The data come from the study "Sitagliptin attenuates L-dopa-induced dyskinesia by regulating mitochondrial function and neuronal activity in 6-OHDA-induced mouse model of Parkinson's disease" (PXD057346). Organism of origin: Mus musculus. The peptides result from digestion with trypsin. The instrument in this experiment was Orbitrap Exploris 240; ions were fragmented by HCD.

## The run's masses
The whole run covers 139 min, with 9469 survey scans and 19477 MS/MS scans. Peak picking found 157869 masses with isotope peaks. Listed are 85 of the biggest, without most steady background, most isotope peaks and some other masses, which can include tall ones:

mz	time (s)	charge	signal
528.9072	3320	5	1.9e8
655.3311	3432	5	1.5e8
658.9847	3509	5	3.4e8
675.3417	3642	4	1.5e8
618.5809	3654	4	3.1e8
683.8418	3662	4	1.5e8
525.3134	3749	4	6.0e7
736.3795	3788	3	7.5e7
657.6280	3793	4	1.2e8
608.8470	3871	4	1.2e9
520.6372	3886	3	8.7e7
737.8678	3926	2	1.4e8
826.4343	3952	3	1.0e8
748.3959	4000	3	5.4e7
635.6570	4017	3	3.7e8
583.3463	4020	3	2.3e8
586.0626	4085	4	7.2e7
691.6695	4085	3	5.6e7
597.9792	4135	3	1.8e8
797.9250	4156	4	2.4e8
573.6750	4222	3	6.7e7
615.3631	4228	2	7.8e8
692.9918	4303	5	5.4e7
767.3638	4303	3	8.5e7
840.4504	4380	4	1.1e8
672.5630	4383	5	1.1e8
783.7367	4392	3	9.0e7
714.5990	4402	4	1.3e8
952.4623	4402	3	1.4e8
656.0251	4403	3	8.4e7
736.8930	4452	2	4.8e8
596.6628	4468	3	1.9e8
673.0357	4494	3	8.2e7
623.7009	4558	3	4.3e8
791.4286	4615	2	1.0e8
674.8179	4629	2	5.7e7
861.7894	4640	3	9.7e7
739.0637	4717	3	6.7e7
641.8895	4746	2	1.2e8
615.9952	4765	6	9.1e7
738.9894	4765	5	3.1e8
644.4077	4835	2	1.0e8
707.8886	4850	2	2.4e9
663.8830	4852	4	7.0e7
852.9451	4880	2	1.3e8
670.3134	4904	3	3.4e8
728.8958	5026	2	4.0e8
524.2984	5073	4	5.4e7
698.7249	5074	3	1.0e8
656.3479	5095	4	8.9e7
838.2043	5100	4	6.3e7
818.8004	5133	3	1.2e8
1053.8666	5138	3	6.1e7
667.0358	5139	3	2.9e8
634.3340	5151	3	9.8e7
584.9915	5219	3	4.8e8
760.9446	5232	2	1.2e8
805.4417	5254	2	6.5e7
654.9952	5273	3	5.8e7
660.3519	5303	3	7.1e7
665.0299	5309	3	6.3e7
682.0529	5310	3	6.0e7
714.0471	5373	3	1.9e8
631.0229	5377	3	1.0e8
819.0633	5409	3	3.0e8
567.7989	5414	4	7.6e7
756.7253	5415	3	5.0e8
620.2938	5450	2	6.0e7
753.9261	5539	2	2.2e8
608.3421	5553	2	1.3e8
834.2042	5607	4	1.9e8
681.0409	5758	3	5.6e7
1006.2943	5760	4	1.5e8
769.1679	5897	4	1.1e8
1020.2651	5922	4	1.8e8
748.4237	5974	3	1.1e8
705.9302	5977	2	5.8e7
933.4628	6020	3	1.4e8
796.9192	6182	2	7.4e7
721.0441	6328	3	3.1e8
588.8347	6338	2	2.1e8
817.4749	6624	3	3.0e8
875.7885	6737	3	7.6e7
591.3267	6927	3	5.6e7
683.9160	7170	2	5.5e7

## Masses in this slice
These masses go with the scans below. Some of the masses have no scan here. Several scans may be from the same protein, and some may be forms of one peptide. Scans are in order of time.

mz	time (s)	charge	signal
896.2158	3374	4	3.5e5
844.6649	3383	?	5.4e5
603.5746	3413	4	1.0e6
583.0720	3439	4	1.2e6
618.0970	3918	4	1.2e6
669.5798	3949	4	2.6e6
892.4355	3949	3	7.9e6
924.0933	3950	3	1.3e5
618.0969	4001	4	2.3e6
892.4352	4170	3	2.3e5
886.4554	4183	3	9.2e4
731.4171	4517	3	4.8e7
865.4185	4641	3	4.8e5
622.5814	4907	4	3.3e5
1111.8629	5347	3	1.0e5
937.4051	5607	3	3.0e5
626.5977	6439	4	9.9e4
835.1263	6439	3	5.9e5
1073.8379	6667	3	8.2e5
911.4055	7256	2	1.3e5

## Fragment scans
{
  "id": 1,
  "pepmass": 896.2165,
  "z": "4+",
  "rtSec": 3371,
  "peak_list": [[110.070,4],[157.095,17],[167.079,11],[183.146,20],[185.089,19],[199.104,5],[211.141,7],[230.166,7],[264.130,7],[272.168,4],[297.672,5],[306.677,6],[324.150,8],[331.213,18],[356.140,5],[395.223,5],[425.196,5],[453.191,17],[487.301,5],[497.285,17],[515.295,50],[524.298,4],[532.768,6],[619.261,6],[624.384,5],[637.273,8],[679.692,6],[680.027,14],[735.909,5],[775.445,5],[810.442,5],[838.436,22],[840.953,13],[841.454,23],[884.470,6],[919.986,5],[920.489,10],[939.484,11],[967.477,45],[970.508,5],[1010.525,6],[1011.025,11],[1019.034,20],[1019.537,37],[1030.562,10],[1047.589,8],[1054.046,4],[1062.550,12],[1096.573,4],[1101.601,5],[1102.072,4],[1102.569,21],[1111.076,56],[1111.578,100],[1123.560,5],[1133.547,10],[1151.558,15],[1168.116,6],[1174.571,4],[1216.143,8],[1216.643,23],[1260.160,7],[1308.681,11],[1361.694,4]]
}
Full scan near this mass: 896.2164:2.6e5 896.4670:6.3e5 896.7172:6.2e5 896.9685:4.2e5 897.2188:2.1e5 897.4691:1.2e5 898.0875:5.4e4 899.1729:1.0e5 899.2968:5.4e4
Peptide call: [TMT6plex]-TPSPPEEPSPLPSPTASPNHTLAPASPAPVRPR 90%
From: Amphiphysin (Amph, Q7TQF7)
Marked peaks:
110.070: H immonium
157.095: PS-28 internal
167.079: PS-18 internal
183.146: PL-28 internal
185.089: PS internal
199.104: PT internal
211.141: PL internal
230.166: intact tag
272.168: y2
324.150: PPE internal
331.213: b1
356.140: PEE internal
395.223: PSPL internal
453.191: PPEE internal
487.301: a3
497.285: b3-18
515.295: b3
524.298: y10(2+)
624.384: y5
637.273: PSPPEE internal
679.692: y20(3+)
680.027: y20(3+) M+1
775.445: y7-17
810.442: a6
838.436: b6
840.953: y16(2+)
841.454: y16(2+) M+1
884.470: y17(2+)
919.986: y18(2+)
920.489: y18(2+) M+1
939.484: a7
967.477: b7
970.508: y19(2+)
1010.525: y20-17(2+)
1011.025: y20-17(2+) M+1
1019.034: y20(2+)
1019.537: y20(2+) M+1
1030.562: y10-17
1047.589: y10
1054.046: y21-17(2+)
1062.550: y21(2+)
1101.601: y11-17
1102.072: y22-18(2+)
1102.569: y22-17(2+)
1111.076: y22(2+)
1111.578: y22(2+) M+1
1123.560: a9
1133.547: b9-18
1151.558: b9
1216.143: y24(2+)
1216.643: y24(2+) M+1
1361.694: b11

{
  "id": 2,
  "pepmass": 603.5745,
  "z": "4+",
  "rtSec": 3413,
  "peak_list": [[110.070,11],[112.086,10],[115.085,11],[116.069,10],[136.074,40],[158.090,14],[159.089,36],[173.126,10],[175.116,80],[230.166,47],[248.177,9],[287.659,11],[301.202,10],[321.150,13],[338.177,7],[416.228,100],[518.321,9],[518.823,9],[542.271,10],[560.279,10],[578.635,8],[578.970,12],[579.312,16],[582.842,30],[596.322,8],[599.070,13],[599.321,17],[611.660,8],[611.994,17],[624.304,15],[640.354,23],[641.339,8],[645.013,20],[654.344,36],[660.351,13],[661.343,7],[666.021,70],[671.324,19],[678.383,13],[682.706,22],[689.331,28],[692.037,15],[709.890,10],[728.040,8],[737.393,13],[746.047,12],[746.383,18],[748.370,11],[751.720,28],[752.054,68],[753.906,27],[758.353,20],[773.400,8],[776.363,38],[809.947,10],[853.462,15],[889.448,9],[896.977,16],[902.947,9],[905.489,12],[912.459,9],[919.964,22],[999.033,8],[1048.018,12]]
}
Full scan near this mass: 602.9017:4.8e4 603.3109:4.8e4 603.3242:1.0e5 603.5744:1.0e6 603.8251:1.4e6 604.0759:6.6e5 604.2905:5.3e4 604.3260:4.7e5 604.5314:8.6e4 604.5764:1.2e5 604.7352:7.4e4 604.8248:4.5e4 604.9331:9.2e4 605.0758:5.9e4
Peptide call: [TMT6plex]-ADWSSLSRDEK[TMT6plex]VQLYR 99%
From: Cytochrome c oxidase subunit 4 isoform 1, mitochondrial (Cox4i1, P19783)
Marked peaks:
112.086: R-17 immonium
136.074: Y immonium
158.090: y1-17
159.089: W immonium
175.116: y1
230.166: intact tag
301.202: b1
321.150: y2-17
338.177: y2
416.228: b2
518.321: y6(2+)
518.823: y6(2+) M+1
578.635: b11(3+)
578.970: b11(3+) M+1
579.312: y4
582.842: y7(2+)
599.070: precursor-18(4+)
599.321: precursor-17(4+)
611.660: b12(3+)
611.994: b12(3+) M+1
624.304: b9(2+)
640.354: y8(2+)
654.344: b13(3+)
661.343: a4
666.021: y14(3+)
671.324: b4-18
678.383: y5
689.331: b4
692.037: b14(3+)
709.890: y9-17(2+)
748.370: a5
758.353: b5-18
776.363: b5
809.947: y11-17(2+)
853.462: y12-17(2+)
889.448: b6
896.977: y13-17(2+)
905.489: y13(2+)

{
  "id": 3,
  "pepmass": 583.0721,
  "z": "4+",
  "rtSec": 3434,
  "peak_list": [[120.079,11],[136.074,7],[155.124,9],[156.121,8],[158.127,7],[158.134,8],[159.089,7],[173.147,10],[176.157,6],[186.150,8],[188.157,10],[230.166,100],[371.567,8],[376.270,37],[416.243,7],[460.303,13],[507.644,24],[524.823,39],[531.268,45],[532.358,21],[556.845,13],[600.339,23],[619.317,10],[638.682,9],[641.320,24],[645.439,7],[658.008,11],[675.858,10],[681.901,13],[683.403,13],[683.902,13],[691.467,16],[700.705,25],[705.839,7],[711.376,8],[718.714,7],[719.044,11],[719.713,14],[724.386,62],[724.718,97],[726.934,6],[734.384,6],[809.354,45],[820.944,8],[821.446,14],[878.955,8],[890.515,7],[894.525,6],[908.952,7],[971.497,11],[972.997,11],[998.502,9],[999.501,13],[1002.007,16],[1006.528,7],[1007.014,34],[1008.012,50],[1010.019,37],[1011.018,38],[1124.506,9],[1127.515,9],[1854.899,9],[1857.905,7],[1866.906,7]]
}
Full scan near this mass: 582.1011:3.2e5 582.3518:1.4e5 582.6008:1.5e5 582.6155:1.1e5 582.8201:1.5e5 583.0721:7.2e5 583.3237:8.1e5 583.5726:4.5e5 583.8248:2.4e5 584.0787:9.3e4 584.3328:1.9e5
Peptide call: [TMT6plex]-WDYDK[TMT6plex]N[Deamidated]EWK[TMT6plex]K[TMT6plex] 99%
From: Cytochrome c oxidase subunit 4 isoform 1, mitochondrial (Cox4i1, P19783)
Marked peaks:
136.074: Y immonium
159.089: W immonium
230.166: intact tag
376.270: y1
416.243: b1
460.303: y3(2+)
507.644: y6(3+)
524.823: y4(2+)
531.268: b2
600.339: y8(3+)
638.682: y9(3+)
641.320: b6(2+)
705.839: b7(2+)
809.354: b4

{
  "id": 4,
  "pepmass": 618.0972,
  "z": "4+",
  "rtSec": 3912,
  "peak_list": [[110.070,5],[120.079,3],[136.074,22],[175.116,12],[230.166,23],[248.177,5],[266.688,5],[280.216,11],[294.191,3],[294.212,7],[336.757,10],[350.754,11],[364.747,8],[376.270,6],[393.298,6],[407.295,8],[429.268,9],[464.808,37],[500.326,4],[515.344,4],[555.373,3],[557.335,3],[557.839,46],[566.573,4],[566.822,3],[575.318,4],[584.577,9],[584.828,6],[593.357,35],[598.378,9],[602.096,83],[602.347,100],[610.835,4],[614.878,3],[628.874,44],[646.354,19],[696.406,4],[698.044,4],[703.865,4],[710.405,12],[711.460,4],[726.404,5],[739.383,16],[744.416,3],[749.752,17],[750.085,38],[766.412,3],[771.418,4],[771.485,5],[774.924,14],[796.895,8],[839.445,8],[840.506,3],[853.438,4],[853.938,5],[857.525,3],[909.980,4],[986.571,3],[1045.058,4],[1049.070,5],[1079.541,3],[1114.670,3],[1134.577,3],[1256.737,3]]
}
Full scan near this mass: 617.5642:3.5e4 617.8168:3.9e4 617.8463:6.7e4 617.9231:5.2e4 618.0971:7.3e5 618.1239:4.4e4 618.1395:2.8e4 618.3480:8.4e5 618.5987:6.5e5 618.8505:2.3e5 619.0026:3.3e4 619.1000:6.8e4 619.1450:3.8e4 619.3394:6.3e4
Peptide call: [TMT6plex]-K[TMT6plex]LLDADAAYEELM[Oxidation]K[TMT6plex]R 99%
From: Protein piccolo (Pclo, Q9QYX7)
Marked peaks:
136.074: Y immonium
175.116: y1
230.166: intact tag
266.688: y2(2+)
294.212: b1(2+)
350.754: b2(2+)
407.295: b3(2+)
464.808: b4(2+)
500.326: b5(2+)
515.344: y2-17
557.839: b6(2+)
593.357: b7(2+)
602.096: precursor-64(4+)
602.347: precursor-64(4+) M+1
628.874: b8(2+)
710.405: b9(2+)
766.412: b10-17(2+)
774.924: b10(2+)
839.445: b11(2+)
857.525: y5-64
986.571: y6-64
1114.670: b6
1256.737: b8

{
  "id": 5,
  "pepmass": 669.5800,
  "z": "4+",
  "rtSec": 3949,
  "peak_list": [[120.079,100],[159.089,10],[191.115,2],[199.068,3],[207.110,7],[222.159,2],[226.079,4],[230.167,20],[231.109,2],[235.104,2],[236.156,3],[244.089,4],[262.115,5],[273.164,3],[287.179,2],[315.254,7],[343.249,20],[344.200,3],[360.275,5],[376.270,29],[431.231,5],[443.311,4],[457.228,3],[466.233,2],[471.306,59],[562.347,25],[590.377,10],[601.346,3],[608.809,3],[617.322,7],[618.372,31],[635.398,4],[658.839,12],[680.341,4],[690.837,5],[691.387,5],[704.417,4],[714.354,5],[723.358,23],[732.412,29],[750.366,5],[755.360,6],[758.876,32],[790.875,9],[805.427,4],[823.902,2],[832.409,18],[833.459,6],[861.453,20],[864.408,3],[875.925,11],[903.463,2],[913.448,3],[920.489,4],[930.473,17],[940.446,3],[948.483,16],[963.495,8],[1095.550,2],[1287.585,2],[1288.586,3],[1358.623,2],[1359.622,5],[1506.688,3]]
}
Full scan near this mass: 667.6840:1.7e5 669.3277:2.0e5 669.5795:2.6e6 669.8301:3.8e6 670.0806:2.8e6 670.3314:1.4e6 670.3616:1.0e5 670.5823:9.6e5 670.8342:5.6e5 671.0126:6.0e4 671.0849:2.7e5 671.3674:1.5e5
Peptide call: [TMT6plex]-IQFNESFAEM[Oxidation]NRGTNEWK[TMT6plex] 99%
From: Cytochrome c oxidase subunit 4 isoform 1, mitochondrial (Cox4i1, P19783)
Marked peaks:
120.079: F immonium
159.089: W immonium
207.110: SF-28 internal
226.079: NE-18 internal
230.167: intact tag
235.104: SF internal
244.089: NE internal
262.115: FN internal
273.164: y2-17(2+)
315.254: a1
343.249: b1
376.270: y1
443.311: a2
471.306: b2
562.347: y2
590.377: a3
601.346: b3-17
608.809: y8-17(2+)
617.322: y8(2+)
618.372: b3
658.839: y9-64(2+)
690.837: y9(2+)
691.387: y3
704.417: a4
723.358: y10-64(2+)
732.412: b4
755.360: y10(2+)
758.876: y11-64(2+)
790.875: y11(2+)
805.427: y4
832.409: y12-64(2+)
833.459: a5
861.453: b5
864.408: y12(2+)
920.489: a6
930.473: b6-18
948.483: b6
963.495: y6
1095.550: b7

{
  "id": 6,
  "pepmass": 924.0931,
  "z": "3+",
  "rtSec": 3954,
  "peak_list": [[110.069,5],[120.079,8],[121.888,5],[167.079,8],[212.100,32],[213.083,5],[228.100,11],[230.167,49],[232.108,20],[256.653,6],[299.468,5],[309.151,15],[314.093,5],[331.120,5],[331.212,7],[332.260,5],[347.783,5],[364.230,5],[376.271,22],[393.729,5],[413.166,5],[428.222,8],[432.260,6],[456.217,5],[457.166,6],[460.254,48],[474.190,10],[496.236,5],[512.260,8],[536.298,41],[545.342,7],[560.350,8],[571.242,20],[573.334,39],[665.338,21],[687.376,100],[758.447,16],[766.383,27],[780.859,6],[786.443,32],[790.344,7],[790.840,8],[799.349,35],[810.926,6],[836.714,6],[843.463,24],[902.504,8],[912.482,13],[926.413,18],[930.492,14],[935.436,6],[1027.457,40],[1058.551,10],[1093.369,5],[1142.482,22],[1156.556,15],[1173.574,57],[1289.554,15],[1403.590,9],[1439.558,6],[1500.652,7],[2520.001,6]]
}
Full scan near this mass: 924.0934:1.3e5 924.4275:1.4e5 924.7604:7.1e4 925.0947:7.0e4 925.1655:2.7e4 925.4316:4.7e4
Peptide call: [TMT6plex]-TELNVGSQDPPNFN[Deamidated]TC[Carbamidomethyl]TEC[Carbamidomethyl]K[TMT6plex] 99%
From: Protein piccolo (Pclo, Q9QYX7)
Marked peaks:
120.079: F immonium
212.100: PN internal
213.083: DP internal
230.167: intact tag
309.151: PPN internal
331.120: SQD internal
331.212: b1
376.271: y1
432.260: a2
456.217: PPNF internal
460.254: b2
474.190: PNFN[Deamidated] internal
536.298: y2
545.342: a3
571.242: PPNFN[Deamidated] internal
573.334: b3
665.338: y3
687.376: b4
758.447: a5
766.383: y4
786.443: b5
790.344: y11-18(2+)
790.840: y11-17(2+)
799.349: y11(2+)
843.463: b6
902.504: a7
912.482: b7-18
926.413: y5
930.492: b7
1027.457: y6
1058.551: b8
1142.482: y7
1156.556: b9-17
1173.574: b9
1289.554: y8
1403.590: y9
1500.652: y10

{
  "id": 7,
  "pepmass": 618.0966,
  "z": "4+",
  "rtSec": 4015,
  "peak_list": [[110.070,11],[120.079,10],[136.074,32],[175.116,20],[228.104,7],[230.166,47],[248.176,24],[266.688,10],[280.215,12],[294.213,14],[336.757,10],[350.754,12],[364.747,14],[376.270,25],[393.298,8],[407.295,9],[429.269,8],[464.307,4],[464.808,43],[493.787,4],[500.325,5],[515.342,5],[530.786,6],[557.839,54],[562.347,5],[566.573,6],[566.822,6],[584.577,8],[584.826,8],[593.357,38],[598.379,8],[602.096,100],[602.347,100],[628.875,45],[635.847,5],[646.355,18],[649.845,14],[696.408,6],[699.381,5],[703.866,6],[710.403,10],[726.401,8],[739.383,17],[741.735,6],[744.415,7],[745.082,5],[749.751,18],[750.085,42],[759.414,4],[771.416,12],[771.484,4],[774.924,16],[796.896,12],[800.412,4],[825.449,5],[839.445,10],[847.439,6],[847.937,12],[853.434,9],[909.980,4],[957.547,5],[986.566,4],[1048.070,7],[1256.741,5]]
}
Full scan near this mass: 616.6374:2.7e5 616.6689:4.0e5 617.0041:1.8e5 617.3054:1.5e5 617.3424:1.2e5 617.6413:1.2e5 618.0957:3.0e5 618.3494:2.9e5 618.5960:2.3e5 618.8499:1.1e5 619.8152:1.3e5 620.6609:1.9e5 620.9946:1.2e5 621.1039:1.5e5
Same precursor as scan 4, but 2 min later. Recurring here: scan 4's b7(2+), b8, b8(2+), b9(2+), b10(2+), b11(2+), y1 and y2(2+).
Peptide call: [TMT6plex]-K[TMT6plex]LLDADAAYEELM[Oxidation]K[TMT6plex]R 99%
From: Protein piccolo (Pclo, Q9QYX7)
Marked peaks:
136.074: Y immonium
175.116: y1
230.166: intact tag
266.688: y2(2+)
294.213: b1(2+)
350.754: b2(2+)
407.295: b3(2+)
464.808: b4(2+)
500.325: b5(2+)
515.342: y2-17
557.839: b6(2+)
593.357: b7(2+)
602.096: precursor-64(4+)
602.347: precursor-64(4+) M+1
628.875: b8(2+)
710.403: b9(2+)
774.924: b10(2+)
839.445: b11(2+)
986.566: y6-64
1256.741: b8

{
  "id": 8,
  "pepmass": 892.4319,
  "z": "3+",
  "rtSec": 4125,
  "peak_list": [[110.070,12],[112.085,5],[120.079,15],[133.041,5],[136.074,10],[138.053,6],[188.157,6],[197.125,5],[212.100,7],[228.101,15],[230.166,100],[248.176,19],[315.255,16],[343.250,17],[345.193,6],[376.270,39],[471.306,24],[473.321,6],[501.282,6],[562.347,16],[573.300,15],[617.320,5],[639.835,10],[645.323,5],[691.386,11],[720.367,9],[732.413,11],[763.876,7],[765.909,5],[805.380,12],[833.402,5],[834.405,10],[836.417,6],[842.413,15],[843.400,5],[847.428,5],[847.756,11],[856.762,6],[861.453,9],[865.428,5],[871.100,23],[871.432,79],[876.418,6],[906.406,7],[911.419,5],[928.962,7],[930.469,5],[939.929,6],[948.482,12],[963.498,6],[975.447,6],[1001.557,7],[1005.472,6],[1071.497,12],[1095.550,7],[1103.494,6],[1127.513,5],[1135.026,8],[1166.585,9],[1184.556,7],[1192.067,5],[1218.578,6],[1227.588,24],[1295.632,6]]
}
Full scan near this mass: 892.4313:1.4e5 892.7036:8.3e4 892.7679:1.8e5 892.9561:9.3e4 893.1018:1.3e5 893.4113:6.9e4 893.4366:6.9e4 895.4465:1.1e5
Same neutral mass as scan 5, in a different charge state, but 3 min later. Shared peaks include that scan's b5, b6, b7, y1, y2, y3, y6 and y8(2+).
Peptide call: [TMT6plex]-IQFNESFAEM[Oxidation]NRGTNEWK[TMT6plex] 99%
From: Cytochrome c oxidase subunit 4 isoform 1, mitochondrial (Cox4i1, P19783)
Marked peaks:
112.085: R-17 immonium
120.079: F immonium
230.166: intact tag
315.255: a1
343.250: b1
376.270: y1
471.306: b2
562.347: y2
617.320: y8(2+)
691.386: y3
732.413: b4
861.453: b5
871.100: precursor-64(3+)
930.469: b6-18
948.482: b6
963.498: y6
1095.550: b7
1166.585: b8
1295.632: b9

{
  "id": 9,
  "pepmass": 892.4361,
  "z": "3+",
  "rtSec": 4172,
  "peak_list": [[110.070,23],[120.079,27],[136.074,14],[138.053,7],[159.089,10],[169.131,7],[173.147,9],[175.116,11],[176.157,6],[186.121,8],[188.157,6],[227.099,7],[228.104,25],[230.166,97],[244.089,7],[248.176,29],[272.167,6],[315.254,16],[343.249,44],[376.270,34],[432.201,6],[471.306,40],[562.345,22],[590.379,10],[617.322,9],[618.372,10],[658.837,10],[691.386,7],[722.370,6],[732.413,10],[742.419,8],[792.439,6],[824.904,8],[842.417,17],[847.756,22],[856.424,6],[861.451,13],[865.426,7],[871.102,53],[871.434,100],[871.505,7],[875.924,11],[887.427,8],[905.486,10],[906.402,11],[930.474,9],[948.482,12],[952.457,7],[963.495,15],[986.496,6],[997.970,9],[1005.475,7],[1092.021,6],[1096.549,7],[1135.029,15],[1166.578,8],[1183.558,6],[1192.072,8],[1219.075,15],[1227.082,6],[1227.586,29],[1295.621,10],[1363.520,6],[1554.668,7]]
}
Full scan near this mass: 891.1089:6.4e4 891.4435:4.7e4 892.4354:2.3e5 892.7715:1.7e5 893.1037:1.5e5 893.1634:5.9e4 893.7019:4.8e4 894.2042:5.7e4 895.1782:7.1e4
Same neutral mass as scan 5, at another charge, but 4 min later. Recurring here: that scan's b4, b5, b6, y1, y2, y3, y6 and y8(2+).
Peptide call: [TMT6plex]-IQFNESFAEM[Oxidation]NRGTNEWK[TMT6plex] 99%
From: Cytochrome c oxidase subunit 4 isoform 1, mitochondrial (Cox4i1, P19783)
Marked peaks:
120.079: F immonium
159.089: W immonium
230.166: intact tag
315.254: a1
343.249: b1
376.270: y1
471.306: b2
562.345: y2
590.379: a3
617.322: y8(2+)
618.372: b3
691.386: y3
732.413: b4
861.451: b5
871.102: precursor-64(3+)
871.434: precursor-64(3+) M+1
930.474: b6-18
948.482: b6
963.495: y6
1166.578: b8
1295.621: b9

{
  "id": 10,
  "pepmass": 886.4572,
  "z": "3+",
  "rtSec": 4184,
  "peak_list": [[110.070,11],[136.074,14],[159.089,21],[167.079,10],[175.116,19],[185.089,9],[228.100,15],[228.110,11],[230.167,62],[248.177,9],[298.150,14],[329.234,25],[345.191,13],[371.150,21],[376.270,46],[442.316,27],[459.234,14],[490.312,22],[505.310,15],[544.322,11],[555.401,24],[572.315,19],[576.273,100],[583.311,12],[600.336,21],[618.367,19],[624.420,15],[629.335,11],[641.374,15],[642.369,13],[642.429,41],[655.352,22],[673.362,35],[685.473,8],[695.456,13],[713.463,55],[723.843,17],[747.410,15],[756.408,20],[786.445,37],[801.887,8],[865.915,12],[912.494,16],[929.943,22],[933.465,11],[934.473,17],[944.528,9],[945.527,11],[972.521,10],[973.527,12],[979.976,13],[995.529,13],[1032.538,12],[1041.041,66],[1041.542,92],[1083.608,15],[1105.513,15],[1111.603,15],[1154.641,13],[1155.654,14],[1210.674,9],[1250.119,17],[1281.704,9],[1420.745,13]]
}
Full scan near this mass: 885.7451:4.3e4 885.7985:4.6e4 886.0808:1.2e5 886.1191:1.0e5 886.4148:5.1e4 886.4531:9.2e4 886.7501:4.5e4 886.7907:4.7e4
Peptide call: [TMT6plex]-GSSDPLRC[Carbamidomethyl]C[Carbamidomethyl]LAVGAGAGVVPSQLR via the M+1 peak 90%
From: Peripheral-type benzodiazepine receptor-associated protein 1 (Tspoap1, Q7TNF8)
Marked peaks:
175.116: y1
230.167: intact tag
576.273: b4
583.311: y5-17
600.336: y5
723.843: b11(2+)
801.887: b13(2+)
865.915: b15(2+)
929.943: b17(2+)
1041.041: y20(2+)
1041.542: y20(2+) M+1
1111.603: y12
1210.674: y13
1281.704: y14

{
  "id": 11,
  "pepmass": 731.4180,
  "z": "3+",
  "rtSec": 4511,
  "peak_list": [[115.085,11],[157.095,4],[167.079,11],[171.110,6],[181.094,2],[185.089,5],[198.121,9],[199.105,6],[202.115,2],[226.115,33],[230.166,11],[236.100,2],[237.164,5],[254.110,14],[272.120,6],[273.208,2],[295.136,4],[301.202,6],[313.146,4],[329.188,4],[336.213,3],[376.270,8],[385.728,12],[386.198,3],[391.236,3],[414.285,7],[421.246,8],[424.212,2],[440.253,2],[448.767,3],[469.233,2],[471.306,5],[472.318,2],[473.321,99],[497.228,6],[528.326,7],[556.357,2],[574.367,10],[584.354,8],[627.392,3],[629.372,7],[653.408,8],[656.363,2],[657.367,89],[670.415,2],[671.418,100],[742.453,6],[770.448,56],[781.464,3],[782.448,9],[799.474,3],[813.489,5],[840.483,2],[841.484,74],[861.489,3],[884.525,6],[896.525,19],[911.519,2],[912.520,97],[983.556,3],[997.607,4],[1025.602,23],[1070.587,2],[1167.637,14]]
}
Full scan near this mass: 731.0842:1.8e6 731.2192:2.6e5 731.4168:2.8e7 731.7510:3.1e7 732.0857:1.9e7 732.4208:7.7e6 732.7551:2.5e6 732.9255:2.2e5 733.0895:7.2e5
Peptide call: [TMT6plex]-ALGGELAAIPSSPQPTPK[TMT6plex] 99%
From: Protein piccolo (Pclo, Q9QYX7)
Marked peaks:
157.095: PS-28 internal
167.079: PS-18 internal
171.110: LG internal
181.094: PT-18 internal
185.089: PS internal
198.121: PQ-28 internal
199.105: PT internal
226.115: PQ internal
230.166: intact tag
237.164: y2(2+)
254.110: PSS-18 internal
272.120: PSS internal
273.208: a1
295.136: SPQ-18 internal
301.202: b1
313.146: SPQ internal
336.213: y4(2+)
376.270: y1
391.236: y5-18(2+)
414.285: b2
424.212: PQPT internal
440.253: y6-17(2+)
448.767: y6(2+)
471.306: b3
473.321: y2
497.228: PSSPQ internal
528.326: b4
556.357: y3-18
574.367: y3
629.372: a5
653.408: y4-18
657.367: b5
671.418: y4
742.453: a6
770.448: b6
781.464: y5-18
782.448: y5-17
799.474: y5
813.489: a7
841.484: b7
884.525: a8
896.525: y6
912.520: b8
983.556: y7
997.607: a9
1025.602: b9
1070.587: y8
1167.637: y9

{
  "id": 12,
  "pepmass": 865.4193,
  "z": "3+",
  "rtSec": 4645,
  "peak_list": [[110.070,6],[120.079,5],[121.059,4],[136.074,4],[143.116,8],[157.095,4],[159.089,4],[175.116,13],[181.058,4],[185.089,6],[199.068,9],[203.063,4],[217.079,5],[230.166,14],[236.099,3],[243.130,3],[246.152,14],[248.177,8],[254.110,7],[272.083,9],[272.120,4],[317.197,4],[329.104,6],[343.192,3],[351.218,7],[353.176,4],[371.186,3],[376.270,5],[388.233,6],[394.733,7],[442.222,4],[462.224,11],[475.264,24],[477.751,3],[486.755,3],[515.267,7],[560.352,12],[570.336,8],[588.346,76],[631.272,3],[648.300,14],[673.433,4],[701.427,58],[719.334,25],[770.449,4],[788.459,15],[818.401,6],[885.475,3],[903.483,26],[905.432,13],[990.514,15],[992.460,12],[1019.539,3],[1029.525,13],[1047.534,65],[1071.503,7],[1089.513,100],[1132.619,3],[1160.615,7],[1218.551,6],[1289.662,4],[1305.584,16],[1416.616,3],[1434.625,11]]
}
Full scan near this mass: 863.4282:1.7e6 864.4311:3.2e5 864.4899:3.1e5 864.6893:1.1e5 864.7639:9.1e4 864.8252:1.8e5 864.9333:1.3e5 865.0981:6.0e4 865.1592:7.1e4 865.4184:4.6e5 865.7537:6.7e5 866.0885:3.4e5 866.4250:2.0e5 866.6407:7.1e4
Peptide call: [TMT6plex]-SASIISDSGIESEPSSVAWSEAR 99%
From: Protein FAM135B (Fam135b, Q9DAI6)
Marked peaks:
157.095: PS-28 internal
159.089: W immonium
175.116: y1
185.089: PS internal
199.068: ES-18 internal
203.063: SD internal
217.079: ES internal
230.166: intact tag
243.130: IE internal
246.152: y2
254.110: PSS-18 internal
272.120: PSS internal
317.197: b1
371.186: PSSV internal
388.233: b2
442.222: PSSVA internal
462.224: y4
475.264: b3
560.352: a4
570.336: b4-18
588.346: b4
631.272: y5-17
648.300: y5
673.433: a5
701.427: b5
719.334: y6
770.449: b6-18
788.459: b6
818.401: y7
885.475: b7-18
903.483: b7
905.432: y8
990.514: b8
992.460: y9
1019.539: a9
1029.525: b9-18
1047.534: b9
1071.503: y10-18
1089.513: y10
1132.619: a10
1160.615: b10
1218.551: y11
1289.662: b11
1305.584: y12
1416.616: y13-18
1434.625: y13

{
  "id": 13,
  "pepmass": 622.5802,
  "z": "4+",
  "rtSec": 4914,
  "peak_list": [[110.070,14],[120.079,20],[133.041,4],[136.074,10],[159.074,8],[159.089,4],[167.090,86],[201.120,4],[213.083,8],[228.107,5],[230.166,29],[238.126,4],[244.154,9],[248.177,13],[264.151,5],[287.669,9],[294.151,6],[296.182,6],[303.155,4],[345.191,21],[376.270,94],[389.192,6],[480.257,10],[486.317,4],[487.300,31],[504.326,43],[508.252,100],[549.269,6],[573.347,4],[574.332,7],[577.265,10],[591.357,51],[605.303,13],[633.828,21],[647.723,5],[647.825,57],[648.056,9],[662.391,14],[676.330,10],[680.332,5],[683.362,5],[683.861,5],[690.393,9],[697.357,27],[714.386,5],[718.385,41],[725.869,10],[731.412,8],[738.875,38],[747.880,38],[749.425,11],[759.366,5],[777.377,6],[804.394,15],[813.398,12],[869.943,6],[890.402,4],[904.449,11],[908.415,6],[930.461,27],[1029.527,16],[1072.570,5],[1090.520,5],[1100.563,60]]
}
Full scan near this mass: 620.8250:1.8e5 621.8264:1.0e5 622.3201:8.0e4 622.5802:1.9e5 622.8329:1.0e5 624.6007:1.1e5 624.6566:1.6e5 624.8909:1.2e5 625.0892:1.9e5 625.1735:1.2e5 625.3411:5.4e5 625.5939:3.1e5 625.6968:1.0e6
Peptide call: [TMT6plex]-DYPLPDVAH[Carbamidomethyl]VTMLSASQK[TMT6plex] 90%
From: Cytochrome c oxidase subunit 4 isoform 1, mitochondrial (Cox4i1, P19783)
Marked peaks:
110.070: H immonium
136.074: Y immonium
159.074: SA internal
201.120: VT internal
213.083: PD internal
230.166: intact tag
244.154: y2-17(2+)
287.669: y3-17(2+)
294.151: H[Carbamidomethyl]V internal
296.182: y3(2+)
345.191: b1
376.270: y1
480.257: a2
486.317: y2-18
487.300: y2-17
504.326: y2
508.252: b2
573.347: y3-18
574.332: y3-17
577.265: PDVAH[Carbamidomethyl] internal
591.357: y3
605.303: b3
647.825: b9(2+)
662.391: y4
676.330: PDVAH[Carbamidomethyl]V internal
690.393: a4
697.357: b10(2+)
718.385: b4
731.412: y5-18
738.875: b11-18(2+)
747.880: b11(2+)
749.425: y5
804.394: b12-18(2+)
813.398: b12(2+)
869.943: b13(2+)
904.449: b14-18(2+)
930.461: b6
1029.527: b7
1072.570: a8
1100.563: b8

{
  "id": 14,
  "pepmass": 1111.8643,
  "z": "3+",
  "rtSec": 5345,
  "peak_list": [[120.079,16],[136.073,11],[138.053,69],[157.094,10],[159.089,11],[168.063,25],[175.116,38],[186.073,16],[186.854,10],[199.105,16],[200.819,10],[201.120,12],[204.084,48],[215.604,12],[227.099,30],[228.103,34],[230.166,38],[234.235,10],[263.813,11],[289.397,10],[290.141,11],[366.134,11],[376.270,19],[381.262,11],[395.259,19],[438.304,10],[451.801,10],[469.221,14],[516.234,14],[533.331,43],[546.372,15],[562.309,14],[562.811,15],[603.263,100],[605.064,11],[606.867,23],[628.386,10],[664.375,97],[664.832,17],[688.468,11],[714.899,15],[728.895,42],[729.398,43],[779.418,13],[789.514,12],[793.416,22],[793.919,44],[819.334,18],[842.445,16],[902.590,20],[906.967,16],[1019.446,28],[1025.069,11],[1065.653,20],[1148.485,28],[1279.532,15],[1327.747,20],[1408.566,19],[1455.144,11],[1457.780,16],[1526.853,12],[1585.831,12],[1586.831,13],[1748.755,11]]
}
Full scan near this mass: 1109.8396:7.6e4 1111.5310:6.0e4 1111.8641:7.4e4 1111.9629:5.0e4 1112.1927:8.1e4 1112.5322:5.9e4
Peptide call: [TMT6plex]-K[TMT6plex]TTLYFDEEPELEMESLTDSPEDR via the M+1 peak 99%
From: Protein piccolo (Pclo, Q9QYX7)
Marked peaks:
120.079: F immonium
136.073: Y immonium
175.116: y1
199.105: EP-28 internal
201.120: SL internal
227.099: EP internal
230.166: intact tag
290.141: y2
395.259: b3(2+)
451.801: b4(2+)
469.221: EPEL internal
516.234: y4
533.331: b5(2+)
603.263: y5
606.867: b6(2+)
664.375: b7(2+)
688.468: b2
728.895: b8(2+)
729.398: b8(2+) M+1
789.514: b3
793.416: b9(2+)
793.919: b9(2+) M+1
819.334: y7
902.590: b4
1019.446: y9
1065.653: b5
1148.485: y10
1279.532: y11
1327.747: b7
1408.566: y12
1585.831: b9
1586.831: b9 M+1

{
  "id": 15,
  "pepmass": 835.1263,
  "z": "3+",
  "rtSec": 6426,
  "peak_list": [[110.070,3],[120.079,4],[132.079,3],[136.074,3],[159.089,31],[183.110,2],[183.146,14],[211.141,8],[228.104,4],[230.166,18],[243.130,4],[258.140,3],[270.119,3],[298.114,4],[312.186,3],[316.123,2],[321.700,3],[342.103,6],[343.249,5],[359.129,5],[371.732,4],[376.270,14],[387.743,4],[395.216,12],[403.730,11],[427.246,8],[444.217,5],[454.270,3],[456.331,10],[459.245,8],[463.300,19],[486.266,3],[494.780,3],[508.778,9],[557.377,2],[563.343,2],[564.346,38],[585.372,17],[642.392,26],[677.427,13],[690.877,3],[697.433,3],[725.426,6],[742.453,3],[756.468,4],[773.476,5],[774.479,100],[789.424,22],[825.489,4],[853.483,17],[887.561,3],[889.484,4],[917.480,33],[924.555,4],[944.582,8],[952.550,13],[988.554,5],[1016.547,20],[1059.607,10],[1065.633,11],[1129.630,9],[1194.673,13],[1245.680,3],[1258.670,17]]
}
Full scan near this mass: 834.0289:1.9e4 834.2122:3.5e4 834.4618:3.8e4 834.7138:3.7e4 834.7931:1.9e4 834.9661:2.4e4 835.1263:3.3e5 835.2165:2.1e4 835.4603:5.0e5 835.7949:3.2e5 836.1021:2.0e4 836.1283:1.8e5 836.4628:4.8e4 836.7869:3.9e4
Peptide call: [TMT6plex]-LIEGM[Oxidation]QVLEWN[Deamidated]GIPLTSK[TMT6plex] 99%
From: Protein piccolo (Pclo, Q9QYX7)
Marked peaks:
159.089: W immonium
183.146: IP-28 internal
211.141: IP internal
230.166: intact tag
243.130: IE internal
298.114: EW-18 internal
312.186: PLT internal
316.123: EW internal
343.249: b1
359.129: WN[Deamidated]G internal
376.270: y1
387.743: y5(2+)
456.331: b2
463.300: y2
557.377: a3
564.346: y3
585.372: b3
642.392: b4
677.427: y4
725.426: b5-64
756.468: y5-18
774.479: y5
789.424: b5
853.483: b6-64
887.561: y6
889.484: a6
917.480: b6
944.582: y7
952.550: b7-64
988.554: a7
1016.547: b7
1059.607: y8
1065.633: b8-64
1129.630: b8
1194.673: b9-64
1245.680: y9
1258.670: b9

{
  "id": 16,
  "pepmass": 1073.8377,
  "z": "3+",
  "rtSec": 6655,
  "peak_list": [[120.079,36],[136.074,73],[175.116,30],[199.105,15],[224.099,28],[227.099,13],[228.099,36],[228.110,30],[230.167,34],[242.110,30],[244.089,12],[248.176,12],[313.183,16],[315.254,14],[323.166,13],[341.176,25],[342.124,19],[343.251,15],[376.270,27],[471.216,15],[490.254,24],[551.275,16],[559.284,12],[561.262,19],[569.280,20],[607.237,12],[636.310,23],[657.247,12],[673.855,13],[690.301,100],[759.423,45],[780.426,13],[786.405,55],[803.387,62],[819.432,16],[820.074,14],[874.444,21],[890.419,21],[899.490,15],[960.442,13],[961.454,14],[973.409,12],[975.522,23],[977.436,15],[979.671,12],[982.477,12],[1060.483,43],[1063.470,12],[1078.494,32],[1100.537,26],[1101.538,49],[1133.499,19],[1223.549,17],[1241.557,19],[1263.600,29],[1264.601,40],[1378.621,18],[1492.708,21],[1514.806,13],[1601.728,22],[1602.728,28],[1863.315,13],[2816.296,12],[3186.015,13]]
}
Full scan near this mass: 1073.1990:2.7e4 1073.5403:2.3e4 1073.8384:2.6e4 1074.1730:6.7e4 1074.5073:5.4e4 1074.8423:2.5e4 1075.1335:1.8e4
Peptide call: [TMT6plex]-DSEEISSTYFPGSVIDYPEDIGVSLDR 90%
From: Protein piccolo (Pclo, Q9QYX7)
Marked peaks:
120.079: F immonium
136.074: Y immonium
175.116: y1
224.099: PGS-18 internal
230.167: intact tag
242.110: PGS internal
341.176: PGSV internal
342.124: PED internal
490.254: y4
561.262: b3
569.280: PGSVID internal
690.301: b4
759.423: y7
803.387: b5
874.444: y8
890.419: b6
977.436: b7
1060.483: b8-18
1078.494: b8
1100.537: y10
1223.549: b9-18
1241.557: b9
1263.600: y11
1264.601: y11 M+1
1378.621: y12

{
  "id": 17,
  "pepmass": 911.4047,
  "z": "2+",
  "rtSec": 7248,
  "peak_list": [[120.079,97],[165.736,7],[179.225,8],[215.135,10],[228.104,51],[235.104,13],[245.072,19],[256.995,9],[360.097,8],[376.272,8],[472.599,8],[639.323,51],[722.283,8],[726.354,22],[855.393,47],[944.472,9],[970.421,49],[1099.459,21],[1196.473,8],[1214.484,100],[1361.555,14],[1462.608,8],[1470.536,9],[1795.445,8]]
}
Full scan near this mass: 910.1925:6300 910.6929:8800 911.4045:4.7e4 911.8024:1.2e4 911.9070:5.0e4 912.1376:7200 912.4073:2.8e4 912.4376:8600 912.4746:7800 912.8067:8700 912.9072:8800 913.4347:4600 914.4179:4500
Peptide call: [TMT6plex]-FFDSEDEDFEILS 99%
From: Cysteine protease ATG4B (Atg4b, Q8BGE6)
Marked peaks:
120.079: F immonium
245.072: ED internal
360.097: DED internal
639.323: b3
726.354: b4
855.393: b5
970.421: b6
1099.459: b7
1196.473: b8-18
1214.484: b8
1361.555: b9

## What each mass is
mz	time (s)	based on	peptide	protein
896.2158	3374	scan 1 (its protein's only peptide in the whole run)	[TMT6plex]-TPSPPEEPSPLPSPTASPNHTLAPASPAPVRPR	Amph (rests on one peptide)
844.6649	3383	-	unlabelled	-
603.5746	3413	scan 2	[TMT6plex]-ADWSSLSRDEK[TMT6plex]VQLYR	Cox4i1
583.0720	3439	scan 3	[TMT6plex]-WDYDK[TMT6plex]N[Deamidated]EWK[TMT6plex]K[TMT6plex]	Cox4i1
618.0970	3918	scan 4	[TMT6plex]-K[TMT6plex]LLDADAAYEELM[Oxidation]K[TMT6plex]R	Pclo
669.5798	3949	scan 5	[TMT6plex]-IQFNESFAEM[Oxidation]NRGTNEWK[TMT6plex]	Cox4i1
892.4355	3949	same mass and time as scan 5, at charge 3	[TMT6plex]-IQFNESFAEM[Oxidation]NRGTNEWK[TMT6plex]	Cox4i1
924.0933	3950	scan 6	[TMT6plex]-TELNVGSQDPPNFN[Deamidated]TC[Carbamidomethyl]TEC[Carbamidomethyl]K[TMT6plex]	Pclo
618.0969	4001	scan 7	[TMT6plex]-K[TMT6plex]LLDADAAYEELM[Oxidation]K[TMT6plex]R	Pclo
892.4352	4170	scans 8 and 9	[TMT6plex]-IQFNESFAEM[Oxidation]NRGTNEWK[TMT6plex]	Cox4i1
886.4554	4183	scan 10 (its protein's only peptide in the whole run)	[TMT6plex]-GSSDPLRC[Carbamidomethyl]C[Carbamidomethyl]LAVGAGAGVVPSQLR via the M+1 peak	Tspoap1 (rests on one peptide)
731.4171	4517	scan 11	[TMT6plex]-ALGGELAAIPSSPQPTPK[TMT6plex]	Pclo
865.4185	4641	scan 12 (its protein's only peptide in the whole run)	[TMT6plex]-SASIISDSGIESEPSSVAWSEAR	Fam135b (rests on one peptide)
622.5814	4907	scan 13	[TMT6plex]-DYPLPDVAH[Carbamidomethyl]VTMLSASQK[TMT6plex]	Cox4i1
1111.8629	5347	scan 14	[TMT6plex]-K[TMT6plex]TTLYFDEEPELEMESLTDSPEDR via the M+1 peak	Pclo
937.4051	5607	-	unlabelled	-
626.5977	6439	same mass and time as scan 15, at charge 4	[TMT6plex]-LIEGM[Oxidation]QVLEWN[Deamidated]GIPLTSK[TMT6plex]	Pclo
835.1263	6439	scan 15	[TMT6plex]-LIEGM[Oxidation]QVLEWN[Deamidated]GIPLTSK[TMT6plex]	Pclo
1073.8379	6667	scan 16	[TMT6plex]-DSEEISSTYFPGSVIDYPEDIGVSLDR	Pclo
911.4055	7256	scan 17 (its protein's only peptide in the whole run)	[TMT6plex]-FFDSEDEDFEILS	Atg4b (rests on one peptide)

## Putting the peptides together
- Scans 2, 3, 5, 8, 9 and 13: 4 peptides of Cytochrome c oxidase subunit 4 isoform 1, mitochondrial (Cox4i1, P19783). These scans cover residues 43-60, 68-101 and 160-169 of its 169 residues.
- Scans 4, 6, 7, 11, 14, 15 and 16: 6 peptides of Protein piccolo (Pclo, Q9QYX7). These scans cover residues 588-605, 1002-1021, 1623-1646, 1992-2006, 2157-2183 and 4477-4494 of its 5068 residues.